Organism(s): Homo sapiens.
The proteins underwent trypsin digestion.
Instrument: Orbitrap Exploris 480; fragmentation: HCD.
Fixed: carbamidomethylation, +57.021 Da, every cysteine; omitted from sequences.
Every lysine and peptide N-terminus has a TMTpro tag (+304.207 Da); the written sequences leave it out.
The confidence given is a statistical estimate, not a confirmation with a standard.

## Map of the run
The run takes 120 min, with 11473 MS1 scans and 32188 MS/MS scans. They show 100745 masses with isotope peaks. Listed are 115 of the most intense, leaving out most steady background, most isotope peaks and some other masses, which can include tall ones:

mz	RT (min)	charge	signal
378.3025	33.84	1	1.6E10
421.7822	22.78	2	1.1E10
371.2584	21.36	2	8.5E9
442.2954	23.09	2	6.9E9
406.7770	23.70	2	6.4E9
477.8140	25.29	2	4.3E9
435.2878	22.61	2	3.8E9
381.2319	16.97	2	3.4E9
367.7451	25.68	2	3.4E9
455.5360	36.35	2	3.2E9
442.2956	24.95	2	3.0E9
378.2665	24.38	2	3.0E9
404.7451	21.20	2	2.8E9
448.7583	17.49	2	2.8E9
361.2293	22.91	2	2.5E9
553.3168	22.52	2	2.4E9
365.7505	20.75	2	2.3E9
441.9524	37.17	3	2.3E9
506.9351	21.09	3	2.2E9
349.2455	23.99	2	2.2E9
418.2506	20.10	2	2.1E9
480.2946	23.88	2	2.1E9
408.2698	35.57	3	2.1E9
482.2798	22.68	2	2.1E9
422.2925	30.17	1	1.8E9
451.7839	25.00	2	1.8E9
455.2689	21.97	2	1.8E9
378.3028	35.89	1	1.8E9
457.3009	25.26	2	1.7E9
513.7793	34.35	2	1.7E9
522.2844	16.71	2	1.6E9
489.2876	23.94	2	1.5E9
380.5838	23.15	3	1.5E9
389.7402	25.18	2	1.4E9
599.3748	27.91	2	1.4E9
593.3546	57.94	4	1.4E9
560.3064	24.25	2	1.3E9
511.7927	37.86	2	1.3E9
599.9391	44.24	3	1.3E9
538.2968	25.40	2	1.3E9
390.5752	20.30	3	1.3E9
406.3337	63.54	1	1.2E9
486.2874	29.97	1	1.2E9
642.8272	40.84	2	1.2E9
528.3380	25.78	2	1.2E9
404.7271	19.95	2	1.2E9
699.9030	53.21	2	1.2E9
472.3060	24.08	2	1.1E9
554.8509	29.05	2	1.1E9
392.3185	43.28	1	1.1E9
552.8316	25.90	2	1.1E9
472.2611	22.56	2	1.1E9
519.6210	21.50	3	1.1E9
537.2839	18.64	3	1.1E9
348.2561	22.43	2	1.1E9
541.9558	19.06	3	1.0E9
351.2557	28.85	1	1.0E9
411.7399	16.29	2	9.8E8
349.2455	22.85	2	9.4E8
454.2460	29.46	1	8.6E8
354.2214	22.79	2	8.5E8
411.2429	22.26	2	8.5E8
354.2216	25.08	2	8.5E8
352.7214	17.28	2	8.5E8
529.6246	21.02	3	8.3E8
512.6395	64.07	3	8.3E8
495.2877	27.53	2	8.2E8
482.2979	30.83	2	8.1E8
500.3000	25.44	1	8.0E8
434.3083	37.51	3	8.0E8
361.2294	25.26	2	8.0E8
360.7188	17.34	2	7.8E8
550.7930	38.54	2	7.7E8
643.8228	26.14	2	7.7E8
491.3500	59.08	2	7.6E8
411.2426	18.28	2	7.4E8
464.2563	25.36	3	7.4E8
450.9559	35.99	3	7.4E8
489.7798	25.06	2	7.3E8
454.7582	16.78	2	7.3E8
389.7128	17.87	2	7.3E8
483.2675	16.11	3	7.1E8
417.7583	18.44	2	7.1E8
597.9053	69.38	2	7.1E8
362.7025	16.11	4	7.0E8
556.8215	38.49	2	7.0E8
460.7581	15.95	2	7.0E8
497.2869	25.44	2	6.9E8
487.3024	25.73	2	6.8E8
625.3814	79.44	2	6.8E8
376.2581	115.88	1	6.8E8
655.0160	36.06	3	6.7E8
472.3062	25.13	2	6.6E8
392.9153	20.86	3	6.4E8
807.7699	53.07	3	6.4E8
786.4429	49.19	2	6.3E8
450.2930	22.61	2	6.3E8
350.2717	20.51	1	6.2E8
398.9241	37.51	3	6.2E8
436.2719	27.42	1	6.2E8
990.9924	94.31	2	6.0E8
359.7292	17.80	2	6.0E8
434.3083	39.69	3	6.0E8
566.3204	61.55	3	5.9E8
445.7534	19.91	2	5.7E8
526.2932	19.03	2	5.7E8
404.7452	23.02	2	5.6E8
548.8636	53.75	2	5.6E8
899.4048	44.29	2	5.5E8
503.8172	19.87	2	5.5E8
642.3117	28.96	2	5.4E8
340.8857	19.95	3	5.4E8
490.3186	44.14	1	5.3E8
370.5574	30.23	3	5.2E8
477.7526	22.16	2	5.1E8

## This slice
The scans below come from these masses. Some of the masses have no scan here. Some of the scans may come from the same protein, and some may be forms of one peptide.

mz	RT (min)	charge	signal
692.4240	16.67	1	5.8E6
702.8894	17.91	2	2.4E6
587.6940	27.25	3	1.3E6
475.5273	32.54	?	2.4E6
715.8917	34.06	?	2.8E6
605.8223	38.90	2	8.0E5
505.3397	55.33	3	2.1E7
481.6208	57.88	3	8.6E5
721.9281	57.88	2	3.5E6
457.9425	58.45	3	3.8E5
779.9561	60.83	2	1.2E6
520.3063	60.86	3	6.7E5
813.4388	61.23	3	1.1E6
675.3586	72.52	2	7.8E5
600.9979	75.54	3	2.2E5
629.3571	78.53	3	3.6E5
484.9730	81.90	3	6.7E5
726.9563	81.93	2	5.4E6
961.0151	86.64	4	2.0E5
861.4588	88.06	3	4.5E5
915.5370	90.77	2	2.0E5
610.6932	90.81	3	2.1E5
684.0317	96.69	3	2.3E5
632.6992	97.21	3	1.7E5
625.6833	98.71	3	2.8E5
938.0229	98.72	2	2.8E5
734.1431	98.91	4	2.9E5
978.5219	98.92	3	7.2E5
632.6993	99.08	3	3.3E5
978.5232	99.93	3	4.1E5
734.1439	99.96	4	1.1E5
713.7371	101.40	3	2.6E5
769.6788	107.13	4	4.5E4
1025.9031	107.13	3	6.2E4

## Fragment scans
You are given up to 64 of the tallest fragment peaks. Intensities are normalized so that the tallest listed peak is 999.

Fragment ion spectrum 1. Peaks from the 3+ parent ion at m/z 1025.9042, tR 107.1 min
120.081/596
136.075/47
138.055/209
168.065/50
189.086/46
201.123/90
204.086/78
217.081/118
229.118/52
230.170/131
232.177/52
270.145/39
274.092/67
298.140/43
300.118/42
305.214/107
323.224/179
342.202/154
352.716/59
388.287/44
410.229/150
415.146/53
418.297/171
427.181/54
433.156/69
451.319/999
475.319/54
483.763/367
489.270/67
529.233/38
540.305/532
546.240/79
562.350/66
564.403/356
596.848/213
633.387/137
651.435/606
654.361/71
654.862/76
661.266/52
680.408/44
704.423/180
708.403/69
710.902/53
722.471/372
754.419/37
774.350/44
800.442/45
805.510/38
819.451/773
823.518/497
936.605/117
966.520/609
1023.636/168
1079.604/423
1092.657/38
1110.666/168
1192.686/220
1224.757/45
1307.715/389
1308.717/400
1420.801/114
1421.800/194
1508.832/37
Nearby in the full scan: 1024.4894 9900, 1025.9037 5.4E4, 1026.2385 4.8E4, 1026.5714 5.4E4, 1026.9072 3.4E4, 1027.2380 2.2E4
Sequences that fit: {"LGSAADFLLDISETDLSSLTASIK": "very high, 99%"}
Assigned peaks: 451.319 = y1, 564.403 = y2, 651.435 = y3, 722.471 = y4, 823.518 = y5, 936.605 = y6, 1023.636 = y7, 1110.666 = y8, 418.297 = b1, 475.319 = b2, 562.350 = b3, 633.387 = b4, 704.423 = b5, 819.451 = b6, 966.520 = b7, 1079.604 = b8, 1192.686 = b9, 1307.715 = b10, 1420.801 = b11, 805.510 = y5-H2O, 1092.657 = y8-H2O, 189.086 = SE-CO internal, 201.123 = IS internal, 217.081 = SE internal, 229.118 = LD internal, 342.202 = LLD internal, 433.156 = SETD internal, 489.270 = DFLL internal, 120.081 = immonium F, 305.214 = cleaved tag, 1308.717 = b10 isotope, 1421.800 = b11 isotope

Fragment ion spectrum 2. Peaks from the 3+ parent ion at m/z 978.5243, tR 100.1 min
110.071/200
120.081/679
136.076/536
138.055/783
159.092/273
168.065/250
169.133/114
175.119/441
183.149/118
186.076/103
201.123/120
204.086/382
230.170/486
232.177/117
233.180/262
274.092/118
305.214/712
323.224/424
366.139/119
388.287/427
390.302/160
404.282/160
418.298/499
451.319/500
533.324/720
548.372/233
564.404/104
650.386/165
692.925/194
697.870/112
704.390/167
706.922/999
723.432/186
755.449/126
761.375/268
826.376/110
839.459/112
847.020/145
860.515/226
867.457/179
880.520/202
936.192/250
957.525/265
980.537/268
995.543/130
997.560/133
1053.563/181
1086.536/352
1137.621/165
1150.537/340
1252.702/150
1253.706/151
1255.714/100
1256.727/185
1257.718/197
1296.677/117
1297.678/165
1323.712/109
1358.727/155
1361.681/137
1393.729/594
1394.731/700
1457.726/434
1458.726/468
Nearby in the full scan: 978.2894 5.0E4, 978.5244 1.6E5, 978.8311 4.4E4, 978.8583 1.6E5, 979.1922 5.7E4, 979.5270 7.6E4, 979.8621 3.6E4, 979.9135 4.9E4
Sequences that fit: {"LDGNYLKPPIPLDLM[Oxidation]M[Oxidation]CFR": "very high, 99%"}
Assigned peaks: 175.119 = y1, 418.298 = b1, 533.324 = b2, 704.390 = b4, 867.457 = b5, 980.537 = b6, 706.922 = b7++, 755.449 = b8++, 860.515 = b10++, 1150.537 = y9-CH4SO, 1457.726 = y12-CH4SO, 1297.678 = b17-H2O++, 390.302 = a1, 839.459 = a5, 120.081 = immonium F, 136.076 = immonium Y, 305.214 = cleaved tag, 1458.726 = y12-CH4SO isotope

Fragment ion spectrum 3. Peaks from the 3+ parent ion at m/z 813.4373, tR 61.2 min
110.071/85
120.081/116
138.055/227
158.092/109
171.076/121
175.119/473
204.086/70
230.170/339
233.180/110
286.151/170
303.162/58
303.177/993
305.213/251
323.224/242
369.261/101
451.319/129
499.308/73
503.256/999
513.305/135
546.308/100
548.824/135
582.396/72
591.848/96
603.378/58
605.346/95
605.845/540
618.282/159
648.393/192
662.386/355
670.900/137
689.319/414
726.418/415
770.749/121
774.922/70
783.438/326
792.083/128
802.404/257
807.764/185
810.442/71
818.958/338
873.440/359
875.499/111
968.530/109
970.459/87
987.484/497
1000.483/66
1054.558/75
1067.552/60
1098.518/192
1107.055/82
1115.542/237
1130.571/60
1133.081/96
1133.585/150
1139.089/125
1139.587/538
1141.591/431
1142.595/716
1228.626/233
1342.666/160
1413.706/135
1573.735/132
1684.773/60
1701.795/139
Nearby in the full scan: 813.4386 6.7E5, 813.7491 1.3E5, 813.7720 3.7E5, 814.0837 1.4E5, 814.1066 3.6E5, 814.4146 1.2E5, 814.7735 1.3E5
Sequences that fit: {"KQCANLQNAIADAEQR": "very high, 99%"}
Assigned peaks: 175.119 = y1, 303.177 = y2, 503.256 = y4, 618.282 = y5, 689.319 = y6, 802.404 = y7, 873.440 = y8, 987.484 = y9, 1115.542 = y10, 1228.626 = y11, 1342.666 = y12, 1413.706 = y13, 1573.735 = y14, 1701.795 = y15, 369.261 = b1++, 513.305 = b3++, 548.824 = b4++, 605.845 = b5++, 662.386 = b6++, 726.418 = b7++, 783.438 = b8++, 818.958 = b9++, 875.499 = b10++, 968.530 = b12++, 158.092 = y1-NH3, 286.151 = y2-NH3, 970.459 = y9-NH3, 1098.518 = y10-NH3, 1684.773 = y15-NH3, 774.922 = b8-NH3++, 810.442 = b9-NH3++, 807.764 = parent-NH3+++, 305.213 = cleaved tag

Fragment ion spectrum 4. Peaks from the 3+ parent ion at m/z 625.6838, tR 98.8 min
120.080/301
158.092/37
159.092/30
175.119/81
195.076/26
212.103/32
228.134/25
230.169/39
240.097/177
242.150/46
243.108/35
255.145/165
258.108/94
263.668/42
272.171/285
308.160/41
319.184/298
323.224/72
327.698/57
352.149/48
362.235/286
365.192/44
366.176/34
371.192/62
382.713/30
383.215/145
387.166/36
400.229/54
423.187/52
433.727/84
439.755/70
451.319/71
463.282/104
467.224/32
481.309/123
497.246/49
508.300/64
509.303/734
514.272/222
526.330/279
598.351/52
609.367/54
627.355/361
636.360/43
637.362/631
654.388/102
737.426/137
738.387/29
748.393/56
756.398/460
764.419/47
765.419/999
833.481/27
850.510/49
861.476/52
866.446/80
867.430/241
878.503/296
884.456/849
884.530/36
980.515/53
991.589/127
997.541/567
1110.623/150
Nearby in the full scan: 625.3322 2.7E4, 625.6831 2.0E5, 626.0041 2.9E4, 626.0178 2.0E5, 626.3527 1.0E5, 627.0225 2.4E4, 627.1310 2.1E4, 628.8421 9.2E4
Sequences that fit: {"GFQQLLQELNQPR": "very high, 99%"}
Assigned peaks: 175.119 = y1, 272.171 = y2, 400.229 = y3, 514.272 = y4, 627.355 = y5, 756.398 = y6, 884.456 = y7, 997.541 = y8, 1110.623 = y9, 362.235 = b1, 509.303 = b2, 637.362 = b3, 765.419 = b4, 878.503 = b5, 991.589 = b6, 158.092 = y1-NH3, 255.145 = y2-NH3, 497.246 = y4-NH3, 738.387 = y6-H2O, 866.446 = y7-H2O, 867.430 = y7-NH3, 433.727 = y7-H2O++, 980.515 = y8-NH3, 748.393 = b4-NH3, 861.476 = b5-NH3, 481.309 = a2, 609.367 = a3, 737.426 = a4, 850.510 = a5, 228.134 = LN internal, 240.097 = QE-H2O internal, 242.150 = QL internal, 243.108 = NQ internal, 258.108 = QE internal, 371.192 = LQE internal, 120.080 = immonium F

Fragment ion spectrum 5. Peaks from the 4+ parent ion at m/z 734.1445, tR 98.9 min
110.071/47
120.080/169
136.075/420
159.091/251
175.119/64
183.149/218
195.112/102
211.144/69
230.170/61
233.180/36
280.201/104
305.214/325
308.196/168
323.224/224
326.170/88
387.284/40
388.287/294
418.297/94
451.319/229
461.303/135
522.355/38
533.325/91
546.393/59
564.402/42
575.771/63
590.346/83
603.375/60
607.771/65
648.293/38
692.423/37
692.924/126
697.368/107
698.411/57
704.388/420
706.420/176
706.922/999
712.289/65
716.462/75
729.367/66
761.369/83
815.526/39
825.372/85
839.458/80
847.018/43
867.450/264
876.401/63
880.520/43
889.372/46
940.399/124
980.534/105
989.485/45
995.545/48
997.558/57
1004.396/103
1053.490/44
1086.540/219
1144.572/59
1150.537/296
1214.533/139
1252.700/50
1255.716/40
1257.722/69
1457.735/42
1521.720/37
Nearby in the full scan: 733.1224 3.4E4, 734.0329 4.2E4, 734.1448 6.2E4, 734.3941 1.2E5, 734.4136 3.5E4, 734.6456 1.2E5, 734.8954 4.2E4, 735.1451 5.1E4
Same neutral mass as scan 2, at another charge. Shared peaks include that scan's b1, b2, b4, b5, b6, b7++ and y1.
Sequences that fit: {"LDGNYLKPPIPLDLM[Oxidation]M[Oxidation]CFR": "very high, 99%"}
Assigned peaks: 175.119 = y1, 889.372 = y6, 1004.396 = y7, 1214.533 = y9, 607.771 = y9++, 1521.720 = y12, 761.369 = y12++, 418.297 = b1, 533.325 = b2, 590.346 = b3, 704.388 = b4, 867.450 = b5, 980.534 = b6, 706.922 = b7++, 712.289 = y5-CH4SO, 825.372 = y6-CH4SO, 940.399 = y7-CH4SO, 1053.490 = y8-CH4SO, 1150.537 = y9-CH4SO, 575.771 = y9-CH4SO++, 729.367 = y12-CH4SO++, 698.411 = b7-NH3++, 839.458 = a5, 183.149 = PI-CO internal, 195.112 = PP internal, 211.144 = PI internal, 308.196 = PPI internal, 326.170 = PLD internal, 546.393 = LK internal, 120.080 = immonium F, 136.075 = immonium Y, 305.214 = cleaved tag

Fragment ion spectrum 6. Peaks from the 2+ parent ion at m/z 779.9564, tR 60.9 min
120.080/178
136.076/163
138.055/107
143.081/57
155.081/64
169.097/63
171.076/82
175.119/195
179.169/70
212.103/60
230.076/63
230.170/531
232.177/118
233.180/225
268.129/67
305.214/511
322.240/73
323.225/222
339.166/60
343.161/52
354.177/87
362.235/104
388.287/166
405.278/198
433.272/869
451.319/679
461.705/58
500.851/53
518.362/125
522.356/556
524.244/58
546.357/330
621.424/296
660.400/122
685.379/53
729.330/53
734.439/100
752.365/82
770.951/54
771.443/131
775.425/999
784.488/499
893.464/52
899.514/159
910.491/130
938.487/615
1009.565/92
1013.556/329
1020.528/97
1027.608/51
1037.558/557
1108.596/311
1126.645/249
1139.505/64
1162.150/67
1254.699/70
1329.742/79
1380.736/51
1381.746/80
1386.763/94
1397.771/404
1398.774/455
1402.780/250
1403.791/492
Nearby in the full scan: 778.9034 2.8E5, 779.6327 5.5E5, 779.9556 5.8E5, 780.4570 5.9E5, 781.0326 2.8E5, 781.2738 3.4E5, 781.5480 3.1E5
Sequences that fit: {"QINDYVAK": "very high, 99%"}
Assigned peaks: 451.319 = y1, 522.356 = y2, 621.424 = y3, 784.488 = y4, 899.514 = y5, 1013.556 = y6, 1126.645 = y7, 433.272 = b1, 546.357 = b2, 660.400 = b3, 775.425 = b4, 938.487 = b5, 1037.558 = b6, 1108.596 = b7, 1020.528 = b6-NH3, 405.278 = a1, 518.362 = a2, 910.491 = a5, 1009.565 = a6, 770.951 = parent-H2O++, 771.443 = parent-NH3++, 230.076 = ND internal, 343.161 = IND internal, 136.076 = immonium Y, 305.214 = cleaved tag

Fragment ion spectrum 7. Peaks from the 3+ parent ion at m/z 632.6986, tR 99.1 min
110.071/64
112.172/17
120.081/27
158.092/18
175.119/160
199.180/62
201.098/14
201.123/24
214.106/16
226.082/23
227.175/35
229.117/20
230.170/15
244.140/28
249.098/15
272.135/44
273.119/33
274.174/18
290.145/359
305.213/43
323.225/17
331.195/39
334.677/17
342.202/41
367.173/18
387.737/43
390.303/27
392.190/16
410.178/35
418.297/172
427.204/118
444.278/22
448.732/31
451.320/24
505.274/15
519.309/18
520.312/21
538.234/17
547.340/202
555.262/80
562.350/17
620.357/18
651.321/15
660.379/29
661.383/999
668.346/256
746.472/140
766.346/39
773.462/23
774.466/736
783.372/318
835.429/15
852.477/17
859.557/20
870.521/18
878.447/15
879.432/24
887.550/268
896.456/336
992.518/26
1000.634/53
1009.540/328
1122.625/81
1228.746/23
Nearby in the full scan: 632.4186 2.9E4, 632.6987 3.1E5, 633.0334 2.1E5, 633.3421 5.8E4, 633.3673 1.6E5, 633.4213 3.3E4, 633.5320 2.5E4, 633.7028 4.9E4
Sequences that fit: {"LENLLLLDLQHN[Deamidated]R": "very high, 99%"}
Assigned peaks: 175.119 = y1, 290.145 = y2, 427.204 = y3, 214.106 = y3++, 555.262 = y4, 668.346 = y5, 334.677 = y5++, 783.372 = y6, 392.190 = y6++, 896.456 = y7, 448.732 = y7++, 1009.540 = y8, 505.274 = y8++, 1122.625 = y9, 418.297 = b1, 547.340 = b2, 661.383 = b3, 774.466 = b4, 887.550 = b5, 1000.634 = b6, 1228.746 = b8, 158.092 = y1-NH3, 272.135 = y2-H2O, 273.119 = y2-NH3, 410.178 = y3-NH3, 538.234 = y4-NH3, 651.321 = y5-NH3, 766.346 = y6-NH3, 878.447 = y7-H2O, 879.432 = y7-NH3, 992.518 = y8-NH3, 870.521 = b5-NH3, 852.477 = b12-H2O++, 390.303 = a1, 746.472 = a4, 859.557 = a5, 199.180 = LL-CO internal, 201.123 = LD-CO internal, 227.175 = LL internal, 229.117 = LD internal, 342.202 = LLD internal, 110.071 = immonium H, 305.213 = cleaved tag

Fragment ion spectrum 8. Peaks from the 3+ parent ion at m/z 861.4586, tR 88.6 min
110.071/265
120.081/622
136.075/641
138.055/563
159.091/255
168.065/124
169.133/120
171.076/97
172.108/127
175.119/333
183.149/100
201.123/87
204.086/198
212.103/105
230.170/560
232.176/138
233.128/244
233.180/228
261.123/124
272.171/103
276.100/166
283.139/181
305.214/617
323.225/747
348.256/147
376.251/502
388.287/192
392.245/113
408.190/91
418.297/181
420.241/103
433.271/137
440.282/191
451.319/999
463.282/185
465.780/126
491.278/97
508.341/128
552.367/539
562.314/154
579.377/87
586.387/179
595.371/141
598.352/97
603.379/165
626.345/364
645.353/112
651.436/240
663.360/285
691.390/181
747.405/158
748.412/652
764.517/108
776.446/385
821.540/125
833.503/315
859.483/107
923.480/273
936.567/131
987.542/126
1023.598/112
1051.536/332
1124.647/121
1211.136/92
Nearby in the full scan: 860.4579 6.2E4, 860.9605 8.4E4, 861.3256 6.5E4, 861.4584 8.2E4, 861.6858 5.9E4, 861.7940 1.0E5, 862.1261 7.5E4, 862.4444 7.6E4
Sequences that fit: {"DAATIM[Oxidation]QPYFTSN[Deamidated]GLVTK": "very high, 99%"}
Assigned peaks: 451.319 = y1, 552.367 = y2, 651.436 = y3, 764.517 = y4, 821.540 = y5, 936.567 = y6, 1023.598 = y7, 1124.647 = y8, 420.241 = b1, 491.278 = b2, 562.314 = b3, 663.360 = b4, 776.446 = b5, 923.480 = b6, 1051.536 = b7, 645.353 = b4-H2O, 859.483 = b6-CH4SO, 987.542 = b7-CH4SO, 392.245 = a1, 463.282 = a2, 408.190 = PYF internal, 120.081 = immonium F, 136.075 = immonium Y, 305.214 = cleaved tag

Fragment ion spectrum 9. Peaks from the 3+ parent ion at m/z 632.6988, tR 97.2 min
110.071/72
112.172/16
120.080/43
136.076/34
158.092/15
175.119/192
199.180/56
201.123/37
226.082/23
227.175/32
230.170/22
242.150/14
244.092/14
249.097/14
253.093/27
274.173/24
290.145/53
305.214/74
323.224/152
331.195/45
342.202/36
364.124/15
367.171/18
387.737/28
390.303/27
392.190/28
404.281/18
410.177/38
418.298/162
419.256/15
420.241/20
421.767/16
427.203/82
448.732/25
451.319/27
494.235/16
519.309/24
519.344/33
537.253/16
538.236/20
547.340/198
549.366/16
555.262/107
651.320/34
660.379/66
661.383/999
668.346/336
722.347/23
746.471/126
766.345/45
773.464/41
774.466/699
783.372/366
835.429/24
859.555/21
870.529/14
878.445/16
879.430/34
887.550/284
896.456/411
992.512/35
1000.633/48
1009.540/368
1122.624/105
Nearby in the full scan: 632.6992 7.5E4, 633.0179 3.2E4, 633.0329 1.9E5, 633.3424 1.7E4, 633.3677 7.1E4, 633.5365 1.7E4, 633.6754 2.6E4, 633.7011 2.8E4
The same precursor as scan 7, but 2 min earlier. Shared peaks include scan 7's y4, y5, y6, y6++, y7, y7++, y8 and y9.
Sequences that fit: {"LENLLLLDLQHN[Deamidated]R": "very high, 99%"}
Assigned peaks: 175.119 = y1, 290.145 = y2, 427.203 = y3, 555.262 = y4, 668.346 = y5, 783.372 = y6, 392.190 = y6++, 896.456 = y7, 448.732 = y7++, 1009.540 = y8, 1122.624 = y9, 418.298 = b1, 547.340 = b2, 661.383 = b3, 774.466 = b4, 887.550 = b5, 1000.633 = b6, 158.092 = y1-NH3, 410.177 = y3-NH3, 537.253 = y4-H2O, 538.236 = y4-NH3, 651.320 = y5-NH3, 766.345 = y6-NH3, 878.445 = y7-H2O, 879.430 = y7-NH3, 992.512 = y8-NH3, 870.529 = b5-NH3, 390.303 = a1, 519.344 = a2, 746.471 = a4, 859.555 = a5, 199.180 = LL-CO internal, 226.082 = EN-H2O internal, 227.175 = LL internal, 242.150 = LQ internal, 244.092 = EN internal, 253.093 = HN[Deamidated] internal, 342.202 = LLD internal, 494.235 = DLQH internal, 110.071 = immonium H, 305.214 = cleaved tag

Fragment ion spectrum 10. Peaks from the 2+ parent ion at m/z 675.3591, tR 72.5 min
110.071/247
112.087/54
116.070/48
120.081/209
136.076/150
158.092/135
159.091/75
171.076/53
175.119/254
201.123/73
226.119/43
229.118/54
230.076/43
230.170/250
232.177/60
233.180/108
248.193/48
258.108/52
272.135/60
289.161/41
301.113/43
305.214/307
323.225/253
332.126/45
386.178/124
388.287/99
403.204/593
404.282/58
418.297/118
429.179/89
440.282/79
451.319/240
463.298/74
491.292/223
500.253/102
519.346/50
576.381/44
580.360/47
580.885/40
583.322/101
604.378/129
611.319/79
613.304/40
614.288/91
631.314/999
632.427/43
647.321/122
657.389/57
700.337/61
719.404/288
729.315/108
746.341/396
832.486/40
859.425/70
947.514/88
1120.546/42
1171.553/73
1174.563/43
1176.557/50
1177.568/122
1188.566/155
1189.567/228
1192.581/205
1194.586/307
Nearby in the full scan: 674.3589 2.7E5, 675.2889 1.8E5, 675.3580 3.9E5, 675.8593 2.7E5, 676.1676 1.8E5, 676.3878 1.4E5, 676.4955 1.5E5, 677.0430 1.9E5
Sequences that fit: {"WIN[Deamidated]LDNNR": "very high, 99%"}
Assigned peaks: 175.119 = y1, 289.161 = y2, 403.204 = y3, 631.314 = y5, 746.341 = y6, 859.425 = y7, 491.292 = b1, 604.378 = b2, 719.404 = b3, 832.486 = b4, 947.514 = b5, 158.092 = y1-NH3, 272.135 = y2-NH3, 386.178 = y3-NH3, 613.304 = y5-H2O, 614.288 = y5-NH3, 729.315 = y6-NH3, 463.298 = a1, 576.381 = a2, 201.123 = IN[Deamidated]-CO internal, 229.118 = IN[Deamidated] internal, 230.076 = DN internal, 112.087 = immonium R-NH3, 159.091 = immonium W, 305.214 = cleaved tag

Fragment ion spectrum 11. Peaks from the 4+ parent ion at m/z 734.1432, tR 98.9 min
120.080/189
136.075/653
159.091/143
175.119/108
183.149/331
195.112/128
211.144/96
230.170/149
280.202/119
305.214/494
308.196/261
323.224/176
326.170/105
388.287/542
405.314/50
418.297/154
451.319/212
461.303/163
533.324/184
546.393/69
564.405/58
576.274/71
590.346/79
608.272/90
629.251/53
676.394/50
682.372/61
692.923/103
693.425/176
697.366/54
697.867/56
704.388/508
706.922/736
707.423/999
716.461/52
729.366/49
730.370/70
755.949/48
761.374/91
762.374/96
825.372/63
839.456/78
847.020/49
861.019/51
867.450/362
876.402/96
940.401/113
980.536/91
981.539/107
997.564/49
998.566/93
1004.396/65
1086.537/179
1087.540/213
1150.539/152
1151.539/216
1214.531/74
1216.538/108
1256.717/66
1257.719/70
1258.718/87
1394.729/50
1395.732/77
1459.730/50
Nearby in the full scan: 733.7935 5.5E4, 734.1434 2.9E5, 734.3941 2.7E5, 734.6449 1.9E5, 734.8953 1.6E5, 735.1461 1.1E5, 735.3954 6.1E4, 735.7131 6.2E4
Same precursor as scan 5 and at about the same time. Recurring here: that scan's b3, b4, b5, b6, b7++, y1, y7 and y9.
Sequences that fit: {"LDGNYLKPPIPLDLM[Oxidation]M[Oxidation]CFR": "very high, 99%"}
Assigned peaks: 175.119 = y1, 629.251 = y4, 1004.396 = y7, 1214.531 = y9, 418.297 = b1, 533.324 = b2, 590.346 = b3, 704.388 = b4, 867.450 = b5, 980.536 = b6, 706.922 = b7++, 825.372 = y6-CH4SO, 940.401 = y7-CH4SO, 1150.539 = y9-CH4SO, 676.394 = a4, 839.456 = a5, 308.196 = PPI internal, 326.170 = PLD internal, 120.080 = immonium F, 136.075 = immonium Y, 305.214 = cleaved tag, 707.423 = b7++ isotope, 981.539 = b6 isotope, 1151.539 = y9-CH4SO isotope

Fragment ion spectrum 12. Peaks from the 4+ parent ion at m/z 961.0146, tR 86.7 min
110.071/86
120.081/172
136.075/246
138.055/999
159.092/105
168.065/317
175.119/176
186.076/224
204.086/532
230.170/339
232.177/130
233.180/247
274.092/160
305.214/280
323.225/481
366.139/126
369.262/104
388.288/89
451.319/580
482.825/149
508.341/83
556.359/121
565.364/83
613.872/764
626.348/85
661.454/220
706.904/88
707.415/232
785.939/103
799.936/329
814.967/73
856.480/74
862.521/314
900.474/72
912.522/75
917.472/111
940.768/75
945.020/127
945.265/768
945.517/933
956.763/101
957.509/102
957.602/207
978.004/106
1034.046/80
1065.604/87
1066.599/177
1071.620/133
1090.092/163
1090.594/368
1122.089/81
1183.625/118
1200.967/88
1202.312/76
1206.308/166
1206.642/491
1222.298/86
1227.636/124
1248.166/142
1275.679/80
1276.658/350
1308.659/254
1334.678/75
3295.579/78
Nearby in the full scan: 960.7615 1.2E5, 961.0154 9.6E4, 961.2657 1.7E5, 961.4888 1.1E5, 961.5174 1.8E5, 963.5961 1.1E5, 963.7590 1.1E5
Sequences that fit: {"KLNFN[Deamidated]GEGEPEELM[Oxidation]VDNWRPAQPLK": "high, 85%"}
Assigned peaks: 451.319 = y1, 661.454 = y3, 957.602 = y6, 707.415 = y9++, 1122.089 = y16++, 369.262 = b1++, 482.825 = b3++, 556.359 = b4++, 613.872 = b5++, 706.904 = b7++, 799.936 = b9++, 1034.046 = b13++, 1090.092 = y16-CH4SO++, 945.020 = parent-CH4SO++++, 956.763 = parent-NH3++++, 120.081 = immonium F, 159.092 = immonium W, 305.214 = cleaved tag, 1090.594 = y16-CH4SO++ isotope

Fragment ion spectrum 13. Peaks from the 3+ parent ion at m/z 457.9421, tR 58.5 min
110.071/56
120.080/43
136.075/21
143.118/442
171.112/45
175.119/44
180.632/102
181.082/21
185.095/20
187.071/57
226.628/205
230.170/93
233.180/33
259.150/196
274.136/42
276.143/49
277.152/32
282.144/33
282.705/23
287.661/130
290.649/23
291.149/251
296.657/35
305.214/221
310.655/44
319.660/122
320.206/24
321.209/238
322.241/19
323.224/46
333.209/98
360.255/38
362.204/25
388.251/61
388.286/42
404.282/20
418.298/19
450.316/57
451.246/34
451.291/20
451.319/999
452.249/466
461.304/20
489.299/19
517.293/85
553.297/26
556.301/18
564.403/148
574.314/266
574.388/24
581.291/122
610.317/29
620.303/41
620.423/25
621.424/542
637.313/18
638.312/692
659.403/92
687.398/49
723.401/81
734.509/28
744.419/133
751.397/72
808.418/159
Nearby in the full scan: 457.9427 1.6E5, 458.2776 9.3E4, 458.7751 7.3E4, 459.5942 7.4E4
Sequences that fit: {"M[Oxidation]EGIGLK": "very high, 99%"}
Assigned peaks: 451.319 = y1, 564.403 = y2, 282.705 = y2++, 621.424 = y3, 734.509 = y4, 452.249 = b1, 581.291 = b2, 638.312 = b3, 751.397 = b4, 808.418 = b5, 517.293 = b2-CH4SO, 574.314 = b3-CH4SO, 620.303 = b3-H2O, 687.398 = b4-CH4SO, 744.419 = b5-CH4SO, 553.297 = a2, 610.317 = a3, 723.401 = a4, 143.118 = GI-CO internal, 171.112 = GI internal, 187.071 = EG internal, 305.214 = cleaved tag

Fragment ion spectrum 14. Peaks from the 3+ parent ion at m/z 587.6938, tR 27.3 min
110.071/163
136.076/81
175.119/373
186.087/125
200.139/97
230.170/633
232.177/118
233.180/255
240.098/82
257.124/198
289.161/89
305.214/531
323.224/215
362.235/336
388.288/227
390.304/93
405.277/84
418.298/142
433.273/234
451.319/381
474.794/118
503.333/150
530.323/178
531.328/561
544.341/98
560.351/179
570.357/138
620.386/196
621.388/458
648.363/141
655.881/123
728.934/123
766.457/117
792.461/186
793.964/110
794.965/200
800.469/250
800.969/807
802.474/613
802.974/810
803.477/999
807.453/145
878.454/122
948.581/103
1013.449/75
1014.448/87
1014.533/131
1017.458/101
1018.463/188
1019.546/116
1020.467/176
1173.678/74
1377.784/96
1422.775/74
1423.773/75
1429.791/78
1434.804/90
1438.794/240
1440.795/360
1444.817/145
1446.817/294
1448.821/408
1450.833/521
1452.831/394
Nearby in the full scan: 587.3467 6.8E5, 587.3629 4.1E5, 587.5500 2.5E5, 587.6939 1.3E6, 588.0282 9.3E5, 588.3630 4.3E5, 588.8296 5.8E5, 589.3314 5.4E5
Sequences that fit: {"QTNTEKK": "low, 55%"}
Assigned peaks: 451.319 = y1, 433.273 = b1, 648.363 = b3, 878.454 = b5, 655.881 = b6++, 405.277 = a1, 305.214 = cleaved tag

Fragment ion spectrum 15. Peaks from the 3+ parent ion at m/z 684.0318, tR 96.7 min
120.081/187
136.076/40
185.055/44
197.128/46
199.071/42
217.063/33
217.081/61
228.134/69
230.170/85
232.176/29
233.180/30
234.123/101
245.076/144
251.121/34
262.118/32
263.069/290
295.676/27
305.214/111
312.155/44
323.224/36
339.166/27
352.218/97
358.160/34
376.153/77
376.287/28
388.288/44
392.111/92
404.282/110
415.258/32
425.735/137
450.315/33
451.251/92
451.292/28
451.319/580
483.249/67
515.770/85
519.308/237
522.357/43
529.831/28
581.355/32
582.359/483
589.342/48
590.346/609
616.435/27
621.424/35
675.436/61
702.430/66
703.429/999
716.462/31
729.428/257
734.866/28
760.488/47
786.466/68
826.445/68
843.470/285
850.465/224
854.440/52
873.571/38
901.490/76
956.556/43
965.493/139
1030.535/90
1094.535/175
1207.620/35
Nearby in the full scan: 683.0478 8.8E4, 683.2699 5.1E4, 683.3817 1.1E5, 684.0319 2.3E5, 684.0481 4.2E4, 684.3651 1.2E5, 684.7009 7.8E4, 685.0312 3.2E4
Sequences that fit: {"VDALM[Oxidation]DEINFMK": "very high, 99%"}
Assigned peaks: 451.319 = y1, 582.359 = y2, 729.428 = y3, 843.470 = y4, 956.556 = y5, 404.282 = b1, 519.308 = b2, 590.346 = b3, 703.429 = b4, 850.465 = b5, 965.493 = b6, 1094.535 = b7, 1207.620 = b8, 826.445 = y4-NH3, 786.466 = b5-CH4SO, 901.490 = b6-CH4SO, 1030.535 = b7-CH4SO, 376.287 = a1, 675.436 = a4, 217.081 = DE-CO internal, 228.134 = IN internal, 234.123 = NF-CO internal, 245.076 = DE internal, 262.118 = NF internal, 263.069 = M[Oxidation]D internal, 358.160 = DEI internal, 376.153 = LM[Oxidation]D internal, 392.111 = M[Oxidation]DE internal, 120.081 = immonium F, 305.214 = cleaved tag

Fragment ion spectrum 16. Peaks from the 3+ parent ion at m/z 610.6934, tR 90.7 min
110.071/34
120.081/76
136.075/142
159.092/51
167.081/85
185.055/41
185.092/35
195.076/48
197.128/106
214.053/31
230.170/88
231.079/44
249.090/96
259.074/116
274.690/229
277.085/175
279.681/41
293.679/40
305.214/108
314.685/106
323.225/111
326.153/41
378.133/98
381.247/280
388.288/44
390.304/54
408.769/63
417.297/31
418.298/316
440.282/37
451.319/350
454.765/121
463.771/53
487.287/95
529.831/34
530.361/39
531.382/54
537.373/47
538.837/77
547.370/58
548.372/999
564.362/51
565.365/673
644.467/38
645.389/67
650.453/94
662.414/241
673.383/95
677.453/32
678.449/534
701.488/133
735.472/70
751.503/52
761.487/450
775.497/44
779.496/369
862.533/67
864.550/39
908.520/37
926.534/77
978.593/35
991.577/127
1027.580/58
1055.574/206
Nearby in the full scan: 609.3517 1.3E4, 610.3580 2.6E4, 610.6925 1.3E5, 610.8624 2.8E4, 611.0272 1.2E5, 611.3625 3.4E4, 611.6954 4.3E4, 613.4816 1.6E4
Sequences that fit: {"LFLTM[Oxidation]EINPK": "very high, 99%"}
Assigned peaks: 451.319 = y1, 548.372 = y2, 274.690 = y2++, 662.414 = y3, 775.497 = y4, 418.298 = b1, 565.365 = b2, 678.449 = b3, 779.496 = b4, 926.534 = b5, 1055.574 = b6, 530.361 = y2-H2O, 645.389 = y3-NH3, 761.487 = b4-H2O, 862.533 = b5-CH4SO, 908.520 = b5-H2O, 991.577 = b6-CH4SO, 390.304 = a1, 537.373 = a2, 650.453 = a3, 751.503 = a4, 1027.580 = a6, 231.079 = TM[Oxidation]-H2O internal, 249.090 = TM[Oxidation] internal, 259.074 = M[Oxidation]E-H2O internal, 277.085 = M[Oxidation]E internal, 378.133 = TM[Oxidation]E internal, 120.081 = immonium F, 305.214 = cleaved tag

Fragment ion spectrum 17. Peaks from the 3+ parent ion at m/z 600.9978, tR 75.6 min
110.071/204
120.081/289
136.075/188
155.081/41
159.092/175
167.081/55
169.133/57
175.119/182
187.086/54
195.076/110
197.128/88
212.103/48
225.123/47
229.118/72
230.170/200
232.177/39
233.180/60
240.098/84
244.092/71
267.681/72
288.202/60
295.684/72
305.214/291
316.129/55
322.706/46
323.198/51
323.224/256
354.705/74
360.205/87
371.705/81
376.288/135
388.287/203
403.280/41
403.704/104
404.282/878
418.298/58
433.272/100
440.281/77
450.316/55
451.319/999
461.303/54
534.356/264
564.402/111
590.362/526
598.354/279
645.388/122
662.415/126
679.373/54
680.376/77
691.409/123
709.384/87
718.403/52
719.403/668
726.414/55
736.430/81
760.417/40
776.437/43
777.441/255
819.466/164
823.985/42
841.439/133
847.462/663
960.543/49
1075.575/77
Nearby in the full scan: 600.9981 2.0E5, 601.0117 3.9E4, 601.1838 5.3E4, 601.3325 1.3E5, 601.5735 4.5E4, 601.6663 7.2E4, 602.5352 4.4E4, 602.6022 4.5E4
Sequences that fit: {"VWEQIDQM[Oxidation]K": "very high, 99%"}
Assigned peaks: 451.319 = y1, 598.354 = y2, 726.414 = y3, 841.439 = y4, 404.282 = b1, 590.362 = b2, 719.403 = b3, 847.462 = b4, 960.543 = b5, 1075.575 = b6, 534.356 = y2-CH4SO, 662.415 = y3-CH4SO, 709.384 = y3-NH3, 777.441 = y4-CH4SO, 376.288 = a1, 691.409 = a3, 819.466 = a4, 229.118 = ID internal, 244.092 = DQ internal, 316.129 = WE internal, 159.092 = immonium W, 305.214 = cleaved tag

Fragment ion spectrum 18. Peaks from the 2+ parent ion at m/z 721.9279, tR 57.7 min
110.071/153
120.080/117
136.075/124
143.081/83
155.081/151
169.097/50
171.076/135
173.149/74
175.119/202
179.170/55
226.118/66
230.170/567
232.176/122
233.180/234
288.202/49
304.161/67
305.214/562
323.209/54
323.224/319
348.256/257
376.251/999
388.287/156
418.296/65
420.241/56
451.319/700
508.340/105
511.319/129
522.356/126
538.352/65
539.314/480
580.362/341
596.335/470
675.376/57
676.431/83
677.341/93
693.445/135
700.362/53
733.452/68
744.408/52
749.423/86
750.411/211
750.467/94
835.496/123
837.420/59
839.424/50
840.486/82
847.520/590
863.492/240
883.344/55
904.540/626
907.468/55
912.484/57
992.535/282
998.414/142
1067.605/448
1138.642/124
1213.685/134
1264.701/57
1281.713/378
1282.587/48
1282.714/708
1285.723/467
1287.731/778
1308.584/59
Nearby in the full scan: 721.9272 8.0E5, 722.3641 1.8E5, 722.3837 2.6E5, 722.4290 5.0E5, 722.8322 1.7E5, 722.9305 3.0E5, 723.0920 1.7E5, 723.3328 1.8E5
Sequences that fit: {"AYGPGLEK": "very high, 99%"}
Assigned peaks: 451.319 = y1, 580.362 = y2, 693.445 = y3, 750.467 = y4, 847.520 = y5, 904.540 = y6, 1067.605 = y7, 376.251 = b1, 539.314 = b2, 596.335 = b3, 750.411 = b5, 863.492 = b6, 992.535 = b7, 675.376 = b4-H2O, 348.256 = a1, 511.319 = a2, 835.496 = a6, 155.081 = GP internal, 136.075 = immonium Y, 305.214 = cleaved tag

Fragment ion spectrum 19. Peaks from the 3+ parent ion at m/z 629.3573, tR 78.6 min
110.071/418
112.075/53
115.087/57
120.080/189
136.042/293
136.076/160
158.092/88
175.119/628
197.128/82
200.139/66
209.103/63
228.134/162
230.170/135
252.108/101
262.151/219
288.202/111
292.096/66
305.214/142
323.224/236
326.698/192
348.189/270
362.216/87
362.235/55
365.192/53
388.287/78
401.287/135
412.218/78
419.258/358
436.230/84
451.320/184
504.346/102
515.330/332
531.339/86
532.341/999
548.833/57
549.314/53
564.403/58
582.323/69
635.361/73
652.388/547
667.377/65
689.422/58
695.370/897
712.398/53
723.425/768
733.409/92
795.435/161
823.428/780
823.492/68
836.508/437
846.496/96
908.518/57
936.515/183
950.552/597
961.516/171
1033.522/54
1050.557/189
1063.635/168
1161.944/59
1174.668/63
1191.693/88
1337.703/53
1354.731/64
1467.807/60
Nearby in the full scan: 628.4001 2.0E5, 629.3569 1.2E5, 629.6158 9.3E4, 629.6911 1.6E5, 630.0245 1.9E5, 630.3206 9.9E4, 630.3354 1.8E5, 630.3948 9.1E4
Sequences that fit: {"NLM[Dioxidation]QLNLAHNILR": "high, 90%"}
Assigned peaks: 175.119 = y1, 288.202 = y2, 401.287 = y3, 515.330 = y4, 652.388 = y5, 326.698 = y5++, 723.425 = y6, 362.216 = y6++, 836.508 = y7, 950.552 = y8, 1063.635 = y9, 1191.693 = y10, 1354.731 = y11, 1467.807 = y12, 419.258 = b1, 532.341 = b2, 695.370 = b3, 823.428 = b4, 936.515 = b5, 1050.557 = b6, 158.092 = y1-NH3, 635.361 = y5-NH3, 1174.668 = y10-NH3, 1337.703 = y11-NH3, 1033.522 = b6-NH3, 504.346 = a2, 667.377 = a3, 795.435 = a4, 908.518 = a5, 200.139 = LN-CO internal, 209.103 = AH internal, 228.134 = LN internal, 252.108 = HN internal, 292.096 = M[Dioxidation]Q internal, 365.192 = HNI internal, 436.230 = NLAH internal, 110.071 = immonium H, 305.214 = cleaved tag

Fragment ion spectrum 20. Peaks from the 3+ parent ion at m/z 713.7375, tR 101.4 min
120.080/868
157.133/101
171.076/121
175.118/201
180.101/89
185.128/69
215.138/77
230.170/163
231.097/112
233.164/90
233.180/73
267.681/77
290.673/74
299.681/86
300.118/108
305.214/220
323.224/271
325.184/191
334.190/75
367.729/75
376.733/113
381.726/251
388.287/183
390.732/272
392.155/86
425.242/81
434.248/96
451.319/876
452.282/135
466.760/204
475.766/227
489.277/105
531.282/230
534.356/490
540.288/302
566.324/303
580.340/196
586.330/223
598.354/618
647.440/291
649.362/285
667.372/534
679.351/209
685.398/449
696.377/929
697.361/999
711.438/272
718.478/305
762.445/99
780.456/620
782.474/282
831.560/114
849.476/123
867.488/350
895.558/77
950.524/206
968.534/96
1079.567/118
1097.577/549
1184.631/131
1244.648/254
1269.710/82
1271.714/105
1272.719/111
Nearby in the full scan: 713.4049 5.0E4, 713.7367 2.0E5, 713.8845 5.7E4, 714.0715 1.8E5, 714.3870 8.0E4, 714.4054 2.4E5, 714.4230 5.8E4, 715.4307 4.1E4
Sequences that fit: {"FQSISTEFLALM[Oxidation]K": "very high, 99%"}
Assigned peaks: 451.319 = y1, 598.354 = y2, 299.681 = y2++, 711.438 = y3, 782.474 = y4, 895.558 = y5, 1272.719 = y8, 452.282 = b1, 580.340 = b2, 667.372 = b3, 780.456 = b4, 867.488 = b5, 968.534 = b6, 1097.577 = b7, 1244.648 = b8, 534.356 = y2-CH4SO, 267.681 = y2-CH4SO++, 647.440 = y3-CH4SO, 718.478 = y4-CH4SO, 831.560 = y5-CH4SO, 649.362 = b3-H2O, 762.445 = b4-H2O, 849.476 = b5-H2O, 950.524 = b6-H2O, 1079.567 = b7-H2O, 157.133 = LA-CO internal, 185.128 = LA internal, 231.097 = TE internal, 120.080 = immonium F, 305.214 = cleaved tag

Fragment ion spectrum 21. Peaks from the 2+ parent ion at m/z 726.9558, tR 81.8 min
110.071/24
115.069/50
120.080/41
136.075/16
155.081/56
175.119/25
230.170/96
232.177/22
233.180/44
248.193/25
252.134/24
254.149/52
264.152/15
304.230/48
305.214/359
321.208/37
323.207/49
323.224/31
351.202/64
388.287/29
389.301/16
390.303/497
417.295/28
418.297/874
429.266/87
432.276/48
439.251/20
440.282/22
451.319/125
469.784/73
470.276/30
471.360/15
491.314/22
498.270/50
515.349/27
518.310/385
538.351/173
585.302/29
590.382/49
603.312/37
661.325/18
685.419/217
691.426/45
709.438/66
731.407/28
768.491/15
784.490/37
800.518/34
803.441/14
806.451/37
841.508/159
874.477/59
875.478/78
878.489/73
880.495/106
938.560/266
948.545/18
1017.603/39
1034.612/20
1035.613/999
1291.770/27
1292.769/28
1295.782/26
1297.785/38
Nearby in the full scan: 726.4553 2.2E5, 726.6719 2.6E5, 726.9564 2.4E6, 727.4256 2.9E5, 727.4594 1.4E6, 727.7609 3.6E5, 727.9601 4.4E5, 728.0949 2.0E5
Sequences that fit: {"IPPGVFSK": "very high, 99%"}
Assigned peaks: 451.319 = y1, 538.351 = y2, 685.419 = y3, 784.490 = y4, 841.508 = y5, 938.560 = y6, 469.784 = y6++, 1035.613 = y7, 518.310 = y7++, 418.297 = b1, 515.349 = b2, 768.491 = b5, 1017.603 = y7-H2O, 390.303 = a1, 155.081 = PG internal, 252.134 = PPG internal, 254.149 = PGV internal, 351.202 = PPGV internal, 498.270 = PPGVF internal, 585.302 = PPGVFS internal, 120.080 = immonium F, 305.214 = cleaved tag

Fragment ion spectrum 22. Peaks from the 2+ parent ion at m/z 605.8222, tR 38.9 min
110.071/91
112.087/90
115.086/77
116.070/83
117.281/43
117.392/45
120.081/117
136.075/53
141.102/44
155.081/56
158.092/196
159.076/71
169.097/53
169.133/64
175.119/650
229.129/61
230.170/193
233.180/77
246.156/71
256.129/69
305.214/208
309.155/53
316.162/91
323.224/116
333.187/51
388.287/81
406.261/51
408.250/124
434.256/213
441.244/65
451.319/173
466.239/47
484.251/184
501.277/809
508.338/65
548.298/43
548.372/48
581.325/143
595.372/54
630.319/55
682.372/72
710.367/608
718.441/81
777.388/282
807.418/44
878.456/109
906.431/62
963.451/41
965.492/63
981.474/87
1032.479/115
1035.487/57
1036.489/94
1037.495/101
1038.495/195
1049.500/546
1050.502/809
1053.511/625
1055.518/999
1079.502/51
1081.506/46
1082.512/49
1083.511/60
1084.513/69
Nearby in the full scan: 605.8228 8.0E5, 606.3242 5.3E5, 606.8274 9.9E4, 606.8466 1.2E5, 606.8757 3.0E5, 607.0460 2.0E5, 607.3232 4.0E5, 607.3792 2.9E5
Sequences that fit: {"EFEPASAR": "very high, 99%"}
Assigned peaks: 175.119 = y1, 246.156 = y2, 333.187 = y3, 501.277 = y5, 630.319 = y6, 777.388 = y7, 434.256 = b1, 581.325 = b2, 710.367 = b3, 807.418 = b4, 878.456 = b5, 965.492 = b6, 158.092 = y1-NH3, 229.129 = y2-NH3, 316.162 = y3-NH3, 484.251 = y5-NH3, 406.261 = a1, 682.372 = a3, 256.129 = PAS internal, 112.087 = immonium R-NH3, 120.081 = immonium F, 305.214 = cleaved tag

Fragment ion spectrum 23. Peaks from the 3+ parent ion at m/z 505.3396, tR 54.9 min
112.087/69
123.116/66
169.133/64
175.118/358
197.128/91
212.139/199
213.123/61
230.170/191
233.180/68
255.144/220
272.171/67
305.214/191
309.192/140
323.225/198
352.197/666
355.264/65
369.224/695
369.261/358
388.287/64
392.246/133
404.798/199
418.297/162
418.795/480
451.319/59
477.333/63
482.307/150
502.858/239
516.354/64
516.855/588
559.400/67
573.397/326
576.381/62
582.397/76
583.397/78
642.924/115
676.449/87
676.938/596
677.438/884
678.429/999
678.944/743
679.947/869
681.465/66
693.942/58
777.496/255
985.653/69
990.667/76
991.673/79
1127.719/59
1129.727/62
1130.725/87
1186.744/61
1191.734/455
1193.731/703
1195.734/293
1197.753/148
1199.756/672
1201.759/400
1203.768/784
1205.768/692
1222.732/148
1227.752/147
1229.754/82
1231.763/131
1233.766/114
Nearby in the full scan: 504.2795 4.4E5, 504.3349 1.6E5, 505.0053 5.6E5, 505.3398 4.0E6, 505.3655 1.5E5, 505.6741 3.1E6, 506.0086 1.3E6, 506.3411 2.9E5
Sequences that fit: {"KVPVIPPR": "very high, 99%"}
Assigned peaks: 175.118 = y1, 272.171 = y2, 369.224 = y3, 482.307 = y4, 678.429 = y6, 777.496 = y7, 369.261 = b1++, 418.795 = b2++, 516.855 = b4++, 573.397 = b5++, 255.144 = y2-NH3, 352.197 = y3-NH3, 112.087 = immonium R-NH3, 305.214 = cleaved tag

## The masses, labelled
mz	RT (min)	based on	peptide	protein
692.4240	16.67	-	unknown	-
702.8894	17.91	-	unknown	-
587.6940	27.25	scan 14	QTNTEKK (uncertain)	DYNC1H1, if the peptide is right
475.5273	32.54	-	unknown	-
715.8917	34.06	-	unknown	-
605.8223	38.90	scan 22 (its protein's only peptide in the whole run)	EFEPASAR	USP39 (rests on one peptide)
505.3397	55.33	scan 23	KVPVIPPR	PRELP
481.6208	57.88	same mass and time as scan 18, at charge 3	AYGPGLEK	FLNB
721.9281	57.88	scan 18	AYGPGLEK	FLNB
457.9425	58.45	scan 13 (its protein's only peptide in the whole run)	M[Oxidation]EGIGLK	ARL6IP5 (rests on one peptide)
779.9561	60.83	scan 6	QINDYVAK	SERPINA5
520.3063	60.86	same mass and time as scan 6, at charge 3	QINDYVAK	SERPINA5
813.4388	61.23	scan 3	KQCANLQNAIADAEQR	KRT5 (or a close relative), a contaminant
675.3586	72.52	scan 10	WIN[Deamidated]LDNNR	PRELP
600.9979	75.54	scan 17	VWEQIDQM[Oxidation]K	DYNC1H1
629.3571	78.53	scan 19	NLM[Dioxidation]QLNLAHNILR	PRELP
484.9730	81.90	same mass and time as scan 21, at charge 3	IPPGVFSK	PRELP
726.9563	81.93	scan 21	IPPGVFSK	PRELP
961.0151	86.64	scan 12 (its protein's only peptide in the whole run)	KLNFN[Deamidated]GEGEPEELM[Oxidation]VDNWRPAQPLK	CA2 (rests on one peptide)
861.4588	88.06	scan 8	DAATIM[Oxidation]QPYFTSN[Deamidated]GLVTK	DYNC1H1
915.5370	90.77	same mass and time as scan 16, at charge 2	LFLTM[Oxidation]EINPK	DYNC1H1
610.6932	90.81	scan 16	LFLTM[Oxidation]EINPK	DYNC1H1
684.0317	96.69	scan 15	VDALM[Oxidation]DEINFMK	KRT5 (or a close relative), a contaminant
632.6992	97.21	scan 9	LENLLLLDLQHN[Deamidated]R	PRELP
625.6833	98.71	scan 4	GFQQLLQELNQPR	SERPINA5
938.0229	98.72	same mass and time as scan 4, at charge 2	GFQQLLQELNQPR	SERPINA5
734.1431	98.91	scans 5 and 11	LDGNYLKPPIPLDLM[Oxidation]M[Oxidation]CFR	PRELP
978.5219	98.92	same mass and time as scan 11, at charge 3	LDGNYLKPPIPLDLM[Oxidation]M[Oxidation]CFR	PRELP
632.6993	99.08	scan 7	LENLLLLDLQHN[Deamidated]R	PRELP
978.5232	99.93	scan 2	LDGNYLKPPIPLDLM[Oxidation]M[Oxidation]CFR	PRELP
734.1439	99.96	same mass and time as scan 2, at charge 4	LDGNYLKPPIPLDLM[Oxidation]M[Oxidation]CFR	PRELP
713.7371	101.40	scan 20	FQSISTEFLALM[Oxidation]K	DYNC1H1
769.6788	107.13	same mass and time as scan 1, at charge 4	LGSAADFLLDISETDLSSLTASIK	FLNB
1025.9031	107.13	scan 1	LGSAADFLLDISETDLSSLTASIK	FLNB

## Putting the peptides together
- Scans 1 and 18: 2 peptides of Filamin-B (FLNB, O75369). These scans cover residues 650-657 and 1920-1943 of its 2602 residues.
- Scans 2, 5, 7, 9, 10, 11, 19, 21 and 23: 6 peptides of Prolargin (PRELP, P51888). These scans cover residues 96-103, 130-137, 186-206, 222-234 and 357-375 of its 382 residues.
- Scans 3 and 15: 2 peptides of Keratin, type II cytoskeletal 5 (KRT5, P13647), a common contaminant. These scans cover residues 293-304 and 405-420 of its 590 residues.
- Scans 4 and 6: 2 peptides of Plasma serine protease inhibitor (SERPINA5, P05154). These scans cover residues 110-122 and 171-178 of its 406 residues.
- Scans 8, 16, 17 and 20: 4 peptides of Cytoplasmic dynein 1 heavy chain 1 (DYNC1H1, Q14204). These scans cover residues 1339-1347, 1568-1580, 2418-2435 and 4124-4133 of its 4646 residues. Scan 14 may belong here too.